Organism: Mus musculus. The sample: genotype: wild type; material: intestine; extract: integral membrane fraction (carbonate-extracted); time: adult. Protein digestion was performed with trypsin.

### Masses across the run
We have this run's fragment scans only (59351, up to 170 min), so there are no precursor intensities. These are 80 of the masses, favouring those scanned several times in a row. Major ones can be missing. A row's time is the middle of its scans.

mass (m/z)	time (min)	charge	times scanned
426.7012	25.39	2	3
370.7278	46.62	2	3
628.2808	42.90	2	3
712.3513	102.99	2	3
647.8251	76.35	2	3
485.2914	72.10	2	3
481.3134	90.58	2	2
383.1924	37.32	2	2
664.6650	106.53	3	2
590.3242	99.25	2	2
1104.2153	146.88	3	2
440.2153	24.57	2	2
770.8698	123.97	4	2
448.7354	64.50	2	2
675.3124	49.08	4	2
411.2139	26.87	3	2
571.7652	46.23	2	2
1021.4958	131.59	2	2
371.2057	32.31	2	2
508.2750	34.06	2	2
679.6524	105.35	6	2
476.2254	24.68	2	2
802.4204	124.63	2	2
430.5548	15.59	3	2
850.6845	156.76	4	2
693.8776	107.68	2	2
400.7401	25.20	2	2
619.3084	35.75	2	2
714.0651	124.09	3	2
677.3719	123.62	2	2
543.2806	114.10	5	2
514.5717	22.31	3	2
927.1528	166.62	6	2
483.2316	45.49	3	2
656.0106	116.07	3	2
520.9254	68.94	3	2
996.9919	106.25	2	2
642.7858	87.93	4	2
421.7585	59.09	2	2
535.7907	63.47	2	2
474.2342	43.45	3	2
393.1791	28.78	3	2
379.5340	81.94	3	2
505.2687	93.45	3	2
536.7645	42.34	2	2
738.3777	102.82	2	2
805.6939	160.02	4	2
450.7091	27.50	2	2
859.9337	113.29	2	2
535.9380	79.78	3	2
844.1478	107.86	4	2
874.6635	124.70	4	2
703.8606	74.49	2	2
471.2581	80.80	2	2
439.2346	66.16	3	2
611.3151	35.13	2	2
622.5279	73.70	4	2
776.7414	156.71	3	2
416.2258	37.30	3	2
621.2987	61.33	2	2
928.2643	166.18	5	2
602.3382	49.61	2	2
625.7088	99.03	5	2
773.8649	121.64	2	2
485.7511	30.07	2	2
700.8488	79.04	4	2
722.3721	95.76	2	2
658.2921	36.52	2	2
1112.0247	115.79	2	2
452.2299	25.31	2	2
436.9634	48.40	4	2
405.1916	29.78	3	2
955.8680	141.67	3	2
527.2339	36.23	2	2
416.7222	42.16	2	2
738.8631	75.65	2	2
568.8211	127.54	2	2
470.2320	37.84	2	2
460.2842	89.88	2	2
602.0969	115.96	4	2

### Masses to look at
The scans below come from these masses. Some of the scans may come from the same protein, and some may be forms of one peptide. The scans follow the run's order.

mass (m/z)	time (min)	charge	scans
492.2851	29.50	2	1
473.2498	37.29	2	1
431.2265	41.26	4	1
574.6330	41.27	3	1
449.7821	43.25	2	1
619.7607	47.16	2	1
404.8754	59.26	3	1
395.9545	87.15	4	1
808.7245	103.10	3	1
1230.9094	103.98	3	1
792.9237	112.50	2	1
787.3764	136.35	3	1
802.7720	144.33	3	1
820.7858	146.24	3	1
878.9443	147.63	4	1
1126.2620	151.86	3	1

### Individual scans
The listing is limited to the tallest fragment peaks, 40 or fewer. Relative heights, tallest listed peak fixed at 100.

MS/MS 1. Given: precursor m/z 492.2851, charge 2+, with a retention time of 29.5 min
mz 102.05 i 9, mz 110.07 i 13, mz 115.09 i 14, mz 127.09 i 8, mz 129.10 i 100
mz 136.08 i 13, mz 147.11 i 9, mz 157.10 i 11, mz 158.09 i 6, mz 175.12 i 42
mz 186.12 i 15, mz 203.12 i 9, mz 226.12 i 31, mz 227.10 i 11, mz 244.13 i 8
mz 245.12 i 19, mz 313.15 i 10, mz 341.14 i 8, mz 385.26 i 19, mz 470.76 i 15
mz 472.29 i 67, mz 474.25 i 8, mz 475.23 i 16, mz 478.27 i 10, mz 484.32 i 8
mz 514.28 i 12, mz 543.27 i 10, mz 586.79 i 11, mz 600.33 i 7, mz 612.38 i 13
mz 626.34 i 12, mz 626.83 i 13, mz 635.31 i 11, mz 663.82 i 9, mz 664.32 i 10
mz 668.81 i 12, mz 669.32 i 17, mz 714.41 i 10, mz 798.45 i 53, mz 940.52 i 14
What it could be:
1. GKGEQVPIR 99%
From: Solute carrier family 52, riboflavin transporter, member 2 (Slc52a2, Q9D8F3)
Labelled peaks:
| m/z | ion |
|---|---|
| 175.12 | y1 +R |
| 385.26 | y3 +PI |
| 484.32 | y4 +V |
| 612.38 | y5 +Q |
| 798.45 | y7 +GE |
| 186.12 | b2 +GK |
| 158.09 | y1-17 |
| 226.12 | b3-17 |
| 102.05 | immonium E |

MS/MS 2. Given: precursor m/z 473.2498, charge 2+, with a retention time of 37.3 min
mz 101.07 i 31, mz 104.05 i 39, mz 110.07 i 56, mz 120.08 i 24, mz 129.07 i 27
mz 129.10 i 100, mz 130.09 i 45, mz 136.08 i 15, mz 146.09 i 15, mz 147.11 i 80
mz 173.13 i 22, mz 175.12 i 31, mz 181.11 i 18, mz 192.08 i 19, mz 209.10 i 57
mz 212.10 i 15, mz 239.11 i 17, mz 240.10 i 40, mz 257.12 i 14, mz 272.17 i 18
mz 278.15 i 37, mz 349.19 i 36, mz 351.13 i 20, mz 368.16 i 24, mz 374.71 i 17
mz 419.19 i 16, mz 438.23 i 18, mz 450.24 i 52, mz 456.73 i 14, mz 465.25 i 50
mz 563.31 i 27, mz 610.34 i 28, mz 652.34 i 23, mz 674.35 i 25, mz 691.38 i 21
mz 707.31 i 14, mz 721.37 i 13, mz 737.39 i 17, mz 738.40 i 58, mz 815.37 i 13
What it could be:
1. AHQLFSSR 65%
2. none of these 35%
From: Solute carrier family 52, riboflavin transporter, member 2 (Slc52a2, Q9D8F3), if the peptide is right
Labelled peaks:
| m/z | ion |
|---|---|
| 175.12 | y1 +R |
| 349.19 | y3 +SS |
| 737.39 | y6 +QLF |
| 209.10 | b2 +AH |
| 450.24 | b4 +QL |
| 181.11 | a2 |
| 101.07 | immonium Q |
| 110.07 | immonium H |
| 120.08 | immonium F |

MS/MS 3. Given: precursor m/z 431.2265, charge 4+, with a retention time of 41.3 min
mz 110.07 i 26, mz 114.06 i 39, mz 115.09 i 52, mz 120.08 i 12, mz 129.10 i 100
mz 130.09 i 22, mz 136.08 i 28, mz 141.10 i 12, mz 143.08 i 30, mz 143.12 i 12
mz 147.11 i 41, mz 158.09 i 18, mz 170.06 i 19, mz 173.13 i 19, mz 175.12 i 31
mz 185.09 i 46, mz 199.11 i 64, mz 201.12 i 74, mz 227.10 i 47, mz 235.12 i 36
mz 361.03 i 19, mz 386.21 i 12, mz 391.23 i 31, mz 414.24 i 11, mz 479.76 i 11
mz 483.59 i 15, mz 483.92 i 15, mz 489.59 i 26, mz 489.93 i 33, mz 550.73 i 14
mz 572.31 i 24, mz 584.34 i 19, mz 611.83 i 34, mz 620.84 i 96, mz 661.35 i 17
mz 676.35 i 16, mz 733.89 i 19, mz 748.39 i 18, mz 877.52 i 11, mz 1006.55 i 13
What it could be:
1. [+42.0106]-AAAPEPHETEKKPFK 99%
From: Cytochrome c oxidase assembly protein COX20, mitochondrial (Cox20, Q9D7J4)
Labelled peaks:
| m/z | ion |
|---|---|
| 147.11 | y1 +K |
| 391.23 | y3 +PF |
| 877.52 | y7 |
| 1006.55 | y8 +E |
| 572.31 | y9(2+) +H |
| 620.84 | y10(2+) +P |
| 733.89 | y12(2+) +PE |
| 489.59 | y12(3+) |
| 114.06 | b1 +[+42.0106]-A |
| 185.09 | b2 +A |
| 129.10 | y1-18 |
| 130.09 | y1-17 |
| 611.83 | y10-18(2+) |
| 676.35 | y11-18(2+) |
| 110.07 | immonium H |
| 120.08 | immonium F |
| 489.93 | y12(3+)+i |

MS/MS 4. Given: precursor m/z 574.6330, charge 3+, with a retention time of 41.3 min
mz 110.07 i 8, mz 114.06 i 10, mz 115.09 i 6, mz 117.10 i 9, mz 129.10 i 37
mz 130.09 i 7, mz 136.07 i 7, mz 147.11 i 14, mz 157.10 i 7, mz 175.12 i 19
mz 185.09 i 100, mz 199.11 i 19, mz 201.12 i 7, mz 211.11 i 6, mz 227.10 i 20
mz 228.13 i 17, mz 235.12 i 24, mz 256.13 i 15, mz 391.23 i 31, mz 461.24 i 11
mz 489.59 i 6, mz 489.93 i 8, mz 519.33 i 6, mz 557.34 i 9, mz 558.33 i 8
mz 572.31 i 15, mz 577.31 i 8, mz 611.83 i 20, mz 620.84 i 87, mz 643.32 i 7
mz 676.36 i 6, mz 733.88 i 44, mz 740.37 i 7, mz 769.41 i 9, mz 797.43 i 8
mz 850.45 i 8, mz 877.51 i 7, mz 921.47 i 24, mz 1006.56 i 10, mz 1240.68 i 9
The same neutral mass as scan 3, in a different charge state and at about the same time. Shared peaks include that scan's y1, y3, y7, y8, y9(2+), y10(2+), y12(2+) and y12(3+).
What it could be:
1. [+42.0106]-AAAPEPHETEKKPFK 99%
From: Cytochrome c oxidase assembly protein COX20, mitochondrial (Cox20, Q9D7J4)
Labelled peaks:
| m/z | ion |
|---|---|
| 147.11 | y1 +K |
| 391.23 | y3 +PF |
| 519.33 | y4 +K |
| 877.51 | y7 +TEK |
| 1006.56 | y8 +E |
| 572.31 | y9(2+) +H |
| 1240.68 | y10 +P |
| 620.84 | y10(2+) |
| 733.88 | y12(2+) +PE |
| 489.59 | y12(3+) |
| 769.41 | y13(2+) +A |
| 114.06 | b1 +[+42.0106]-A |
| 185.09 | b2 +A |
| 256.13 | b3 +A |
| 129.10 | y1-18 |
| 130.09 | y1-17 |
| 611.83 | y10-18(2+) |
| 676.36 | y11-18(2+) |
| 157.10 | a2 |
| 228.13 | a3 |
| 199.11 | PE-28 internal |
| 227.10 | PE internal |
| 235.12 | PH internal |
| 110.07 | immonium H |
| 489.93 | y12(3+)+i |

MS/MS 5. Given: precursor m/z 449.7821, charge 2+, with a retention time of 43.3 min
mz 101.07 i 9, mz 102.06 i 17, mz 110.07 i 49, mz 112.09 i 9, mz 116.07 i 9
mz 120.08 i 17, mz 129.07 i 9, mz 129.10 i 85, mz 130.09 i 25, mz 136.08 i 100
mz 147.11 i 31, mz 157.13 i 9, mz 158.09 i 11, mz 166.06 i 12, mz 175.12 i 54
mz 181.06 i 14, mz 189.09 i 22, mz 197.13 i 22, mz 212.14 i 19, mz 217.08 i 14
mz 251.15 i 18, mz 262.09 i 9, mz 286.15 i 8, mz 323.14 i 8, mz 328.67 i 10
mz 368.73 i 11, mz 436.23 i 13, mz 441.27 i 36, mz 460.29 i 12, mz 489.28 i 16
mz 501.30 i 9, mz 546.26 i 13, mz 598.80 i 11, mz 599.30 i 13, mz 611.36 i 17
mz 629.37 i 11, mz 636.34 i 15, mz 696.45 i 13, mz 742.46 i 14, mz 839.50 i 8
What it could be:
1. RLLGGNIR 99%
From: Fatty acid CoA ligase Acsl3 (Acsl3, Q9CZW4)
Labelled peaks:
| m/z | ion |
|---|---|
| 175.12 | y1 +R |
| 629.37 | y6 |
| 742.46 | y7 +L |
| 611.36 | b6 |
| 158.09 | y1-17 |
| 212.14 | b4-17(2+) |
| 441.27 | precursor-17(2+) |
| 112.09 | immonium R-17 |

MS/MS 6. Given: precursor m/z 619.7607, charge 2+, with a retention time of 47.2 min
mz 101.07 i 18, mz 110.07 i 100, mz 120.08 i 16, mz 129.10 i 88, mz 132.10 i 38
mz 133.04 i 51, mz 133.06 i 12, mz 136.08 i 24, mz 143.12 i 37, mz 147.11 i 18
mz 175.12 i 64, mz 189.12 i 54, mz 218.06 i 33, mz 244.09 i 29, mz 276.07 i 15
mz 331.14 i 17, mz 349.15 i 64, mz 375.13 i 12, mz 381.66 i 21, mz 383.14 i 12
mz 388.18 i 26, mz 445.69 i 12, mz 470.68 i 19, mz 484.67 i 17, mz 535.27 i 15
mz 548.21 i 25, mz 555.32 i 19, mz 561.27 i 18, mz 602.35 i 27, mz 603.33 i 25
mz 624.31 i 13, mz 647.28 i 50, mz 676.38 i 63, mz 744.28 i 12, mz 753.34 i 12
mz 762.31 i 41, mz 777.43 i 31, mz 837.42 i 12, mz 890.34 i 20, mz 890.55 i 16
What it could be:
1. SGKDC[+57.0215]VDQC[+57.0215]GL 99%
From: Solute carrier family 52, riboflavin transporter, member 2 (Slc52a2, Q9D8F3)
Labelled peaks:
| m/z | ion |
|---|---|
| 132.10 | y1 +L |
| 189.12 | y2 +G |
| 349.15 | y3 +C[+57.0215] |
| 388.18 | b4 |
| 548.21 | b5 +C[+57.0215] |
| 647.28 | b6 +V |
| 762.31 | b7 +D |
| 381.66 | b7(2+) |
| 445.69 | b8(2+) +Q |
| 331.14 | y3-18 |
| 375.13 | DC[+57.0215]V internal |
| 101.07 | immonium Q |
| 133.04 | immonium C(cam) |

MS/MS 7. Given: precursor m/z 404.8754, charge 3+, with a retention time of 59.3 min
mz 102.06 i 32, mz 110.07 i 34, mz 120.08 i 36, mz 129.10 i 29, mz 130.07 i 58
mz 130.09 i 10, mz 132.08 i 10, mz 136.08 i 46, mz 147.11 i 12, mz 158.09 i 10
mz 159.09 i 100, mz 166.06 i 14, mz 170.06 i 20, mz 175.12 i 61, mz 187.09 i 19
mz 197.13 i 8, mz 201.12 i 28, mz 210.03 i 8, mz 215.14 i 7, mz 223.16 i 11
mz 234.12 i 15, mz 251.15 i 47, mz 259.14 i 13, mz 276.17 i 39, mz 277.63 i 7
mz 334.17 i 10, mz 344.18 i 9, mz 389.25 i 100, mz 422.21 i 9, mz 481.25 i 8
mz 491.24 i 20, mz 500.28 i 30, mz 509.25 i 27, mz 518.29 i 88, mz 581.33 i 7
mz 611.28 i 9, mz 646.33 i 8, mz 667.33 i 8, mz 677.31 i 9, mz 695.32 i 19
What it could be:
1. LHGGGSWELTR 99%
From: Lysosomal cobalamin transporter ABCD4 (Abcd4, O89016)
Labelled peaks:
| m/z | ion |
|---|---|
| 175.12 | y1 +R |
| 276.17 | y2 +T |
| 389.25 | y3 +L |
| 518.29 | y4 +E |
| 251.15 | b2 +LH |
| 422.21 | b5 +GGG |
| 509.25 | b6 +S |
| 695.32 | b7 +W |
| 158.09 | y1-17 |
| 259.14 | y2-17 |
| 500.28 | y4-18 |
| 344.18 | y5-17(2+) |
| 491.24 | b6-18 |
| 223.16 | a2 |
| 481.25 | a6 |
| 667.33 | a7 |
| 197.13 | LT-18 internal |
| 215.14 | LT internal |
| 102.06 | immonium E |
| 110.07 | immonium H |
| 159.09 | immonium W |

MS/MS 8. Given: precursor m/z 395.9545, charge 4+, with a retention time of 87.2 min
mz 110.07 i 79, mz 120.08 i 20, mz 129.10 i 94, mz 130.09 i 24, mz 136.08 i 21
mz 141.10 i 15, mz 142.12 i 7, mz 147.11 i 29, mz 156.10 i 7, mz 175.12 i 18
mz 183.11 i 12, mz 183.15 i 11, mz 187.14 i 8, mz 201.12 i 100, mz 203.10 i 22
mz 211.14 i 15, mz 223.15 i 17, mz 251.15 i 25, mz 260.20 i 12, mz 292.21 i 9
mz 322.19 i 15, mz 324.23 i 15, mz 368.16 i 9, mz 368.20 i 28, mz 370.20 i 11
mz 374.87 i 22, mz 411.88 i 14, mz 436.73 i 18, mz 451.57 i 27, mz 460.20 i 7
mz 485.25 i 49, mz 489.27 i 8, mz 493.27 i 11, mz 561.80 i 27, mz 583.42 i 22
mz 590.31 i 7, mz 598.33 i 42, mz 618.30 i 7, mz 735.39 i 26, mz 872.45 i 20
What it could be:
1. DLTEHLHHLYFR 99%
From: Lysosomal cobalamin transporter ABCD4 (Abcd4, O89016)
Labelled peaks:
| m/z | ion |
|---|---|
| 175.12 | y1 +R |
| 322.19 | y2 +F |
| 485.25 | y3 +Y |
| 598.33 | y4 +L |
| 735.39 | y5 +H |
| 368.20 | y5(2+) |
| 872.45 | y6 +H |
| 436.73 | y6(2+) |
| 493.27 | y7(2+) +L |
| 561.80 | y8(2+) +H |
| 374.87 | y8(3+) |
| 451.57 | y10(3+) +TE |
| 201.12 | a2 |
| 223.15 | HL-28 internal |
| 251.15 | HL internal |
| 368.16 | TEH internal |
| 110.07 | immonium H |
| 120.08 | immonium F |
| 136.08 | immonium Y |

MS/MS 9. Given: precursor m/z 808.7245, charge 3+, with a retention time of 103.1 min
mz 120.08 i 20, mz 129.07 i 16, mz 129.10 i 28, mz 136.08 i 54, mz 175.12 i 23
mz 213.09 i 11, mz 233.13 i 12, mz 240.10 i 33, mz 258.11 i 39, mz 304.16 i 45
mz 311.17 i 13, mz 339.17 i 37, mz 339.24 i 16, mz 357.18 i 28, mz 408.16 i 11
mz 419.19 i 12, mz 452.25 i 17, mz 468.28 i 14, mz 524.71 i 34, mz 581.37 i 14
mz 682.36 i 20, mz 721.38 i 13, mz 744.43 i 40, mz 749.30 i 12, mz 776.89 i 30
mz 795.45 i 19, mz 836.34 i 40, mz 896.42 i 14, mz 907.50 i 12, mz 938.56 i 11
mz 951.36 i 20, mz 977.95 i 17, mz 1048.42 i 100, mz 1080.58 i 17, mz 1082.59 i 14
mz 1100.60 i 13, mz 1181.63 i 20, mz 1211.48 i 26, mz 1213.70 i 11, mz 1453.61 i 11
What it could be:
1. EQVIYPLKEIYPDSGSADDER 99%
From: Lysosomal cobalamin transporter ABCD4 (Abcd4, O89016)
Labelled peaks:
| m/z | ion |
|---|---|
| 175.12 | y1 +R |
| 304.16 | y2 +E |
| 419.19 | y3 +D |
| 749.30 | y7 |
| 836.34 | y8 +S |
| 951.36 | y9 +D |
| 1048.42 | y10 +P |
| 524.71 | y10(2+) |
| 1211.48 | y11 +Y |
| 1453.61 | y13 +EI |
| 896.42 | y16(2+) +PLK |
| 977.95 | y17(2+) +Y |
| 258.11 | b2 +EQ |
| 357.18 | b3 +V |
| 1100.60 | b9 |
| 240.10 | b2-18 |
| 339.17 | b3-18 |
| 452.25 | b4-18 |
| 1082.59 | b9-18 |
| 213.09 | PD internal |
| 339.24 | PLK internal |
| 468.28 | PLKE internal |
| 581.37 | PLKEI internal |
| 744.43 | PLKEIY internal |
| 136.08 | immonium Y |

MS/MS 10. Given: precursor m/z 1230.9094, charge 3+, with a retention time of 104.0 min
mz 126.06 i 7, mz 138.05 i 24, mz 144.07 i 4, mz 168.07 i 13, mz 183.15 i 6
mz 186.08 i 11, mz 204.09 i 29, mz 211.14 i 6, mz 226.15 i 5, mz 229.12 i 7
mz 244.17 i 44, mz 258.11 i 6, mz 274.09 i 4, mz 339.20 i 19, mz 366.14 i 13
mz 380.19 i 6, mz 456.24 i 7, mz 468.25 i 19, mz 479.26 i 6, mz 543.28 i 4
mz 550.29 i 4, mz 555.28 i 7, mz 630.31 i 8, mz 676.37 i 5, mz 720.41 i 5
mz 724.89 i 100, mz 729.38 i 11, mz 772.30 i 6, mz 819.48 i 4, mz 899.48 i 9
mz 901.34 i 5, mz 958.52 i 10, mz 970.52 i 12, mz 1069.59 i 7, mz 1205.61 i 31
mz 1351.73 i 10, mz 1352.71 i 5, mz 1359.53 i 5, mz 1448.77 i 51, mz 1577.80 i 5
What it could be:
1. VETPGTEEEEEEEEASPLQEPPGQVAGIVSSPDPK 90%
From: Solute carrier family 52, riboflavin transporter, member 2 (Slc52a2, Q9D8F3)
Labelled peaks:
| m/z | ion |
|---|---|
| 244.17 | y2 +PK |
| 456.24 | y4 +PD |
| 543.28 | y5 +S |
| 630.31 | y6 +S |
| 729.38 | y7 +V |
| 899.48 | y9 +GI |
| 970.52 | y10 +A |
| 1069.59 | y11 +V |
| 1351.73 | y14 +PGQ |
| 676.37 | y14(2+) |
| 1448.77 | y15 +P |
| 724.89 | y15(2+) |
| 1577.80 | y16 +E |
| 958.52 | y19(2+) +PLQ |
| 229.12 | b2 +VE |
| 226.15 | y2-18 |
| 183.15 | PL-28 internal |
| 211.14 | PL internal |
| 258.11 | QE internal |
| 339.20 | PLQ internal |
| 380.19 | PPGQ internal |
| 468.25 | PLQE internal |
| 479.26 | PPGQV internal |
| 550.29 | PPGQVA internal |

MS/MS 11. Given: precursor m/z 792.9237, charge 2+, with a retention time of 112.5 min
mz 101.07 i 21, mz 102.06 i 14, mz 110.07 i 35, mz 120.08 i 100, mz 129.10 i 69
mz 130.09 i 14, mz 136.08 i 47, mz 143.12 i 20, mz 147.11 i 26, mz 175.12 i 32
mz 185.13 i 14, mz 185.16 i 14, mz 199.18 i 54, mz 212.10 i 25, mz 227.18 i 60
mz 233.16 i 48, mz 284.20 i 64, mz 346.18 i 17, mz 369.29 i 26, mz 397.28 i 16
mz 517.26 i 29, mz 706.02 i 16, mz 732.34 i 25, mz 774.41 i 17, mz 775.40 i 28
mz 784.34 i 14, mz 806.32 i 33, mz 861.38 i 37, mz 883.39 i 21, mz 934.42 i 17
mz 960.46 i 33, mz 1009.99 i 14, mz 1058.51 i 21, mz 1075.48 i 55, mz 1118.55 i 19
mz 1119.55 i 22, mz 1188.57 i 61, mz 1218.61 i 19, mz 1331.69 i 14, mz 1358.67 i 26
What it could be:
1. LLGILDVENTPC[+71.0371]AR 70%
2. none of these 30%
From: Cytochrome c oxidase assembly protein COX20, mitochondrial (Cox20, Q9D7J4), if the peptide is right
Labelled peaks:
| m/z | ion |
|---|---|
| 175.12 | y1 +R |
| 517.26 | y4 +PC[+71.0371]A |
| 732.34 | y6 +NT |
| 861.38 | y7 +E |
| 960.46 | y8 +V |
| 1075.48 | y9 +D |
| 1188.57 | y10 +L |
| 1358.67 | y12 +GI |
| 227.18 | b2 +LL |
| 284.20 | b3 +G |
| 397.28 | b4 +I |
| 199.18 | a2 |
| 369.29 | a4 |
| 102.06 | immonium E |

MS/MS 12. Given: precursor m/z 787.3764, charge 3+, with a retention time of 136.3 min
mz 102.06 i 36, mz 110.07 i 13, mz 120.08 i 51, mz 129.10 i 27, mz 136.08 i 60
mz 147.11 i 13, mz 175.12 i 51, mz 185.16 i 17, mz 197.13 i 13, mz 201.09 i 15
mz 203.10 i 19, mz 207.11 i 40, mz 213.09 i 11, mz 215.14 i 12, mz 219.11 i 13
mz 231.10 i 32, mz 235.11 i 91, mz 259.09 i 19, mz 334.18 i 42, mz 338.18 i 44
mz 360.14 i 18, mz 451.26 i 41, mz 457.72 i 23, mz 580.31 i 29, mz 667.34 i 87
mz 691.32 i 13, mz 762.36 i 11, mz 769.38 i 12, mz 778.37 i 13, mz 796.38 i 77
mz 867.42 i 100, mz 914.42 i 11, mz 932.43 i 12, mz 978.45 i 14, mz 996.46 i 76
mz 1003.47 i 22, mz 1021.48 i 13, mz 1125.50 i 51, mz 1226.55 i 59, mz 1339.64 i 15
What it could be:
1. YAVLDEATSALTEEAESELYR 99%
From: Lysosomal cobalamin transporter ABCD4 (Abcd4, O89016)
Labelled peaks:
| m/z | ion |
|---|---|
| 175.12 | y1 +R |
| 338.18 | y2 +Y |
| 451.26 | y3 +L |
| 580.31 | y4 +E |
| 667.34 | y5 +S |
| 796.38 | y6 +E |
| 867.42 | y7 +A |
| 996.46 | y8 +E |
| 1125.50 | y9 +E |
| 1226.55 | y10 +T |
| 1339.64 | y11 +L |
| 235.11 | b2 +YA |
| 334.18 | b3 +V |
| 691.32 | b6 +LDE |
| 762.36 | b7 +A |
| 1021.48 | b10 +TSA |
| 778.37 | y6-18 |
| 978.45 | y8-18 |
| 932.43 | b9-18 |
| 1003.47 | b10-18 |
| 207.11 | a2 |
| 197.13 | LT-18 internal |
| 201.09 | EA internal |
| 203.10 | TE-28 internal |
| 213.09 | TE-18 internal |
| 215.14 | LT internal |
| 231.10 | TE internal |
| 259.09 | EE internal |
| 360.14 | TEE internal |
| 102.06 | immonium E |
| 136.08 | immonium Y |

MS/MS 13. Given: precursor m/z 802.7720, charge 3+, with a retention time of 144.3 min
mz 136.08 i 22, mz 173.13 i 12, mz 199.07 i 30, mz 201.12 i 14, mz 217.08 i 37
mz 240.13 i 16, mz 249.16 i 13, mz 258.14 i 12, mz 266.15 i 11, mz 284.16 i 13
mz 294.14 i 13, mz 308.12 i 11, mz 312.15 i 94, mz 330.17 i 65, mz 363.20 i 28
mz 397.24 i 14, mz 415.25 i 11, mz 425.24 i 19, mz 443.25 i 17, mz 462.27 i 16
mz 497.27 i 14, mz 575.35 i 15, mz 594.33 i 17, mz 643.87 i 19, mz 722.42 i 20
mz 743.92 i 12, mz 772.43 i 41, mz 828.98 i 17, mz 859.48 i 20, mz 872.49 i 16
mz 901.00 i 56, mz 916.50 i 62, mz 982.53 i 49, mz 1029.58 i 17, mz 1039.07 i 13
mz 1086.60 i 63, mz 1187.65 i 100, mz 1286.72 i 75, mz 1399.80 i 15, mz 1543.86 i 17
What it could be:
1. ESILYGSLGSIVTGLGHFLVTSR 99%
From: Cytochrome c oxidase assembly protein COX20, mitochondrial (Cox20, Q9D7J4)
Labelled peaks:
| m/z | ion |
|---|---|
| 363.20 | y3 +TSR |
| 462.27 | y4 +V |
| 575.35 | y5 +L |
| 722.42 | y6 +F |
| 859.48 | y7 +H |
| 916.50 | y8 +G |
| 1029.58 | y9 +L |
| 1086.60 | y10 +G |
| 1187.65 | y11 +T |
| 594.33 | y11(2+) |
| 1286.72 | y12 +V |
| 643.87 | y12(2+) |
| 1399.80 | y13 +I |
| 743.92 | y14(2+) +S |
| 1543.86 | y15 +G |
| 772.43 | y15(2+) |
| 828.98 | y16(2+) +L |
| 872.49 | y17(2+) +S |
| 901.00 | y18(2+) +G |
| 982.53 | y19(2+) +Y |
| 1039.07 | y20(2+) +L |
| 217.08 | b2 +ES |
| 330.17 | b3 +I |
| 443.25 | b4 +L |
| 199.07 | b2-18 |
| 312.15 | b3-18 |
| 425.24 | b4-18 |
| 415.25 | a4 |
| 173.13 | SI-28 internal |
| 201.12 | SI internal |
| 240.13 | GSL-18 internal |
| 258.14 | GSL internal |
| 308.12 | YGS internal |
| 136.08 | immonium Y |

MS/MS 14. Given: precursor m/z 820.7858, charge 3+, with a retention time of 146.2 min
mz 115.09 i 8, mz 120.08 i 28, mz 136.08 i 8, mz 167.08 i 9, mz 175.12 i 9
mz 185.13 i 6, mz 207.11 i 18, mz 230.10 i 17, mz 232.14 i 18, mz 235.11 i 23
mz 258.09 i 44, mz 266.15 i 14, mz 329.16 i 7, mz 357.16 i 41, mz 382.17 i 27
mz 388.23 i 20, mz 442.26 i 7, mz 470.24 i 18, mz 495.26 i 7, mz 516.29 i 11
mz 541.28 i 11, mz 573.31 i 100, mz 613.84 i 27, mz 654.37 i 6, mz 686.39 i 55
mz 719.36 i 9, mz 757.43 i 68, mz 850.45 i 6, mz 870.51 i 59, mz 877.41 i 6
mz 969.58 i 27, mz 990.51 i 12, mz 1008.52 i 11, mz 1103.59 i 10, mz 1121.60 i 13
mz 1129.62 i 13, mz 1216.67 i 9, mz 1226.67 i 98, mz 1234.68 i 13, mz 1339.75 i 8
What it could be:
1. SFFLGQGLSALLPC[+57.0215]VLALGQGVGR 99%
From: Solute carrier family 52, riboflavin transporter, member 2 (Slc52a2, Q9D8F3)
Labelled peaks:
| m/z | ion |
|---|---|
| 175.12 | y1 +R |
| 232.14 | y2 +G |
| 388.23 | y4 +GV |
| 516.29 | y5 +Q |
| 573.31 | y6 +G |
| 686.39 | y7 +L |
| 757.43 | y8 +A |
| 870.51 | y9 +L |
| 969.58 | y10 +V |
| 1129.62 | y11 +C[+57.0215] |
| 1226.67 | y12 +P |
| 613.84 | y12(2+) |
| 1339.75 | y13 +L |
| 235.11 | b2 +SF |
| 382.17 | b3 +F |
| 495.26 | b4 +L |
| 850.45 | b8 |
| 1008.52 | b10 +SA |
| 1121.60 | b11 +L |
| 1234.68 | b12 +L |
| 990.51 | b10-18 |
| 1103.59 | b11-18 |
| 1216.67 | b12-18 |
| 207.11 | a2 |
| 185.13 | AL internal |
| 230.10 | PC[+57.0215]-28 internal |
| 258.09 | PC[+57.0215] internal |
| 357.16 | PC[+57.0215]V internal |
| 470.24 | LPC[+57.0215]V internal |
| 541.28 | PC[+57.0215]VLA internal |
| 654.37 | PC[+57.0215]VLAL internal |
| 120.08 | immonium F |

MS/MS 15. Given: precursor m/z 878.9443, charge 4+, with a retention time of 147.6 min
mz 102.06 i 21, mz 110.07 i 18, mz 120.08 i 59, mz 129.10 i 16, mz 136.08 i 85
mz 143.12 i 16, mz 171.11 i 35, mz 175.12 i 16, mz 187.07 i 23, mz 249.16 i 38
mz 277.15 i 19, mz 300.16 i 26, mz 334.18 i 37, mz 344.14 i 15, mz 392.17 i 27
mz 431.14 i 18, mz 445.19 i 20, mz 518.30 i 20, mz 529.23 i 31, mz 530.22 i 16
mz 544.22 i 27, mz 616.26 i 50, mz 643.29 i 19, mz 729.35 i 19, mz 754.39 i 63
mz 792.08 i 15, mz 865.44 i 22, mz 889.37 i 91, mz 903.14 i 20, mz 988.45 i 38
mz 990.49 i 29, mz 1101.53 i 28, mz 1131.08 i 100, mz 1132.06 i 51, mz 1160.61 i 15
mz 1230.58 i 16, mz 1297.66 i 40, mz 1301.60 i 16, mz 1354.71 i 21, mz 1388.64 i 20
What it could be:
1. LGEEDVYIGYLPLAHVLELSAELVC[+57.0215]LSHGC[+57.0215]R 99%
From: Fatty acid CoA ligase Acsl3 (Acsl3, Q9CZW4)
Labelled peaks:
| m/z | ion |
|---|---|
| 175.12 | y1 +R |
| 392.17 | y3 +GC[+57.0215] |
| 529.23 | y4 +H |
| 616.26 | y5 +S |
| 729.35 | y6 +L |
| 889.37 | y7 +C[+57.0215] |
| 445.19 | y7(2+) |
| 988.45 | y8 +V |
| 1101.53 | y9 +L |
| 1230.58 | y10 +E |
| 1301.60 | y11 +A |
| 1388.64 | y12 +S |
| 990.49 | y17(2+) |
| 1131.08 | y20(2+) +PLA |
| 754.39 | y20(3+) |
| 792.08 | y21(3+) +L |
| 1297.66 | y23(2+) +GY |
| 865.44 | y23(3+) |
| 903.14 | y24(3+) +I |
| 171.11 | b2 +LG |
| 300.16 | b3 +E |
| 544.22 | b5 +ED |
| 643.29 | b6 +V |
| 143.12 | a2 |
| 187.07 | GE internal |
| 249.16 | YI-28 internal |
| 277.15 | YI internal |
| 334.18 | YIG internal |
| 344.14 | EDV internal |
| 431.14 | GEED internal |
| 518.30 | PLAHV internal |
| 102.06 | immonium E |
| 110.07 | immonium H |
| 136.08 | immonium Y |

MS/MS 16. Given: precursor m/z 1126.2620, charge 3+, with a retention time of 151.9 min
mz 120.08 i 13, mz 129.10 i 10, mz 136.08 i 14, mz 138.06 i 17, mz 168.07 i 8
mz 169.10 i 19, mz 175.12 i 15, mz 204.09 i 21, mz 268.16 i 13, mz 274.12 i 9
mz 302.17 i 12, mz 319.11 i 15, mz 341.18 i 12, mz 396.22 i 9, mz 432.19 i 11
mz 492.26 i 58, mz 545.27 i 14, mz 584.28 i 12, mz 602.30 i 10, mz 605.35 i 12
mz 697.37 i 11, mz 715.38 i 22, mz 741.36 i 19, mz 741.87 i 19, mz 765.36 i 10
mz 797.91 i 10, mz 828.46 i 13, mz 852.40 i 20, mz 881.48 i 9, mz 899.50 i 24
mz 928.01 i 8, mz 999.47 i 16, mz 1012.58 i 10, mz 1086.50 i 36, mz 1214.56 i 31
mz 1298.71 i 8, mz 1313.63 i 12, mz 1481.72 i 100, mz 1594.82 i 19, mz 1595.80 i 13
What it could be:
1. SAC[+57.0215]LLGLLAITNALTNGVLPAVQSFSC[+57.0215]LPYGR 99%
From: Solute carrier family 52, riboflavin transporter, member 2 (Slc52a2, Q9D8F3)
Labelled peaks:
| m/z | ion |
|---|---|
| 175.12 | y1 +R |
| 492.26 | y4 +PYG |
| 605.35 | y5 +L |
| 765.36 | y6 +C[+57.0215] |
| 852.40 | y7 +S |
| 999.47 | y8 +F |
| 1086.50 | y9 +S |
| 1214.56 | y10 +Q |
| 1313.63 | y11 +V |
| 1481.72 | y13 +PA |
| 741.36 | y13(2+) |
| 1594.82 | y14 +L |
| 797.91 | y14(2+) |
| 319.11 | b3 +SAC[+57.0215] |
| 432.19 | b4 +L |
| 545.27 | b5 +L |
| 602.30 | b6 +G |
| 715.38 | b7 +L |
| 828.46 | b8 +L |
| 899.50 | b9 +A |
| 1012.58 | b10 +I |
| 1298.71 | b13 +TNA |
| 584.28 | b6-18 |
| 697.37 | b7-18 |
| 881.48 | b9-18 |
| 169.10 | PA internal |
| 268.16 | PAV internal |
| 274.12 | C[+57.0215]L internal |
| 396.22 | PAVQ internal |
| 120.08 | immonium F |
| 136.08 | immonium Y |

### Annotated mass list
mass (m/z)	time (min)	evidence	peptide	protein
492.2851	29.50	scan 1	GKGEQVPIR	Slc52a2
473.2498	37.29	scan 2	AHQLFSSR (uncertain)	Slc52a2, if the peptide is right
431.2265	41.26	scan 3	[+42.0106]-AAAPEPHETEKKPFK	Cox20
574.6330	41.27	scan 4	[+42.0106]-AAAPEPHETEKKPFK	Cox20
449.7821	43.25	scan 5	RLLGGNIR	Acsl3
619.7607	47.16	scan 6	SGKDC[+57.0215]VDQC[+57.0215]GL	Slc52a2
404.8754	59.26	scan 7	LHGGGSWELTR	Abcd4
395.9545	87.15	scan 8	DLTEHLHHLYFR	Abcd4
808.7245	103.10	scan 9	EQVIYPLKEIYPDSGSADDER	Abcd4
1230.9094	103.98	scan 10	VETPGTEEEEEEEEASPLQEPPGQVAGIVSSPDPK	Slc52a2
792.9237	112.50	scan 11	LLGILDVENTPC[+71.0371]AR (uncertain)	Cox20, if the peptide is right
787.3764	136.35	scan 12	YAVLDEATSALTEEAESELYR	Abcd4
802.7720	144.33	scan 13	ESILYGSLGSIVTGLGHFLVTSR	Cox20
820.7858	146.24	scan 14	SFFLGQGLSALLPC[+57.0215]VLALGQGVGR	Slc52a2
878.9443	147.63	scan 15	LGEEDVYIGYLPLAHVLELSAELVC[+57.0215]LSHGC[+57.0215]R	Acsl3
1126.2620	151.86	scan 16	SAC[+57.0215]LLGLLAITNALTNGVLPAVQSFSC[+57.0215]LPYGR	Slc52a2

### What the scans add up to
- Scans 1, 6, 10, 14 and 16: 5 peptides of Solute carrier family 52, riboflavin transporter, member 2 (Slc52a2, Q9D8F3). These scans cover residues 74-82, 146-169, 238-272, 281-312 and 440-450 of its 450 residues. Scan 2 may belong here too.
- Scans 3, 4 and 13: 2 peptides of Cytochrome c oxidase assembly protein COX20, mitochondrial (Cox20, Q9D7J4). These scans cover residues 2-16 and 31-53 of its 117 residues. Scan 11 may belong here too.
- Scans 5 and 15: 2 peptides of Fatty acid CoA ligase Acsl3 (Acsl3, Q9CZW4). These scans cover residues 318-348 and 439-446 of its 720 residues.
- Scans 7, 8, 9 and 12: 4 peptides of Lysosomal cobalamin transporter ABCD4 (Abcd4, O89016). These scans cover residues 114-125, 472-492, 544-564 and 592-602 of its 606 residues.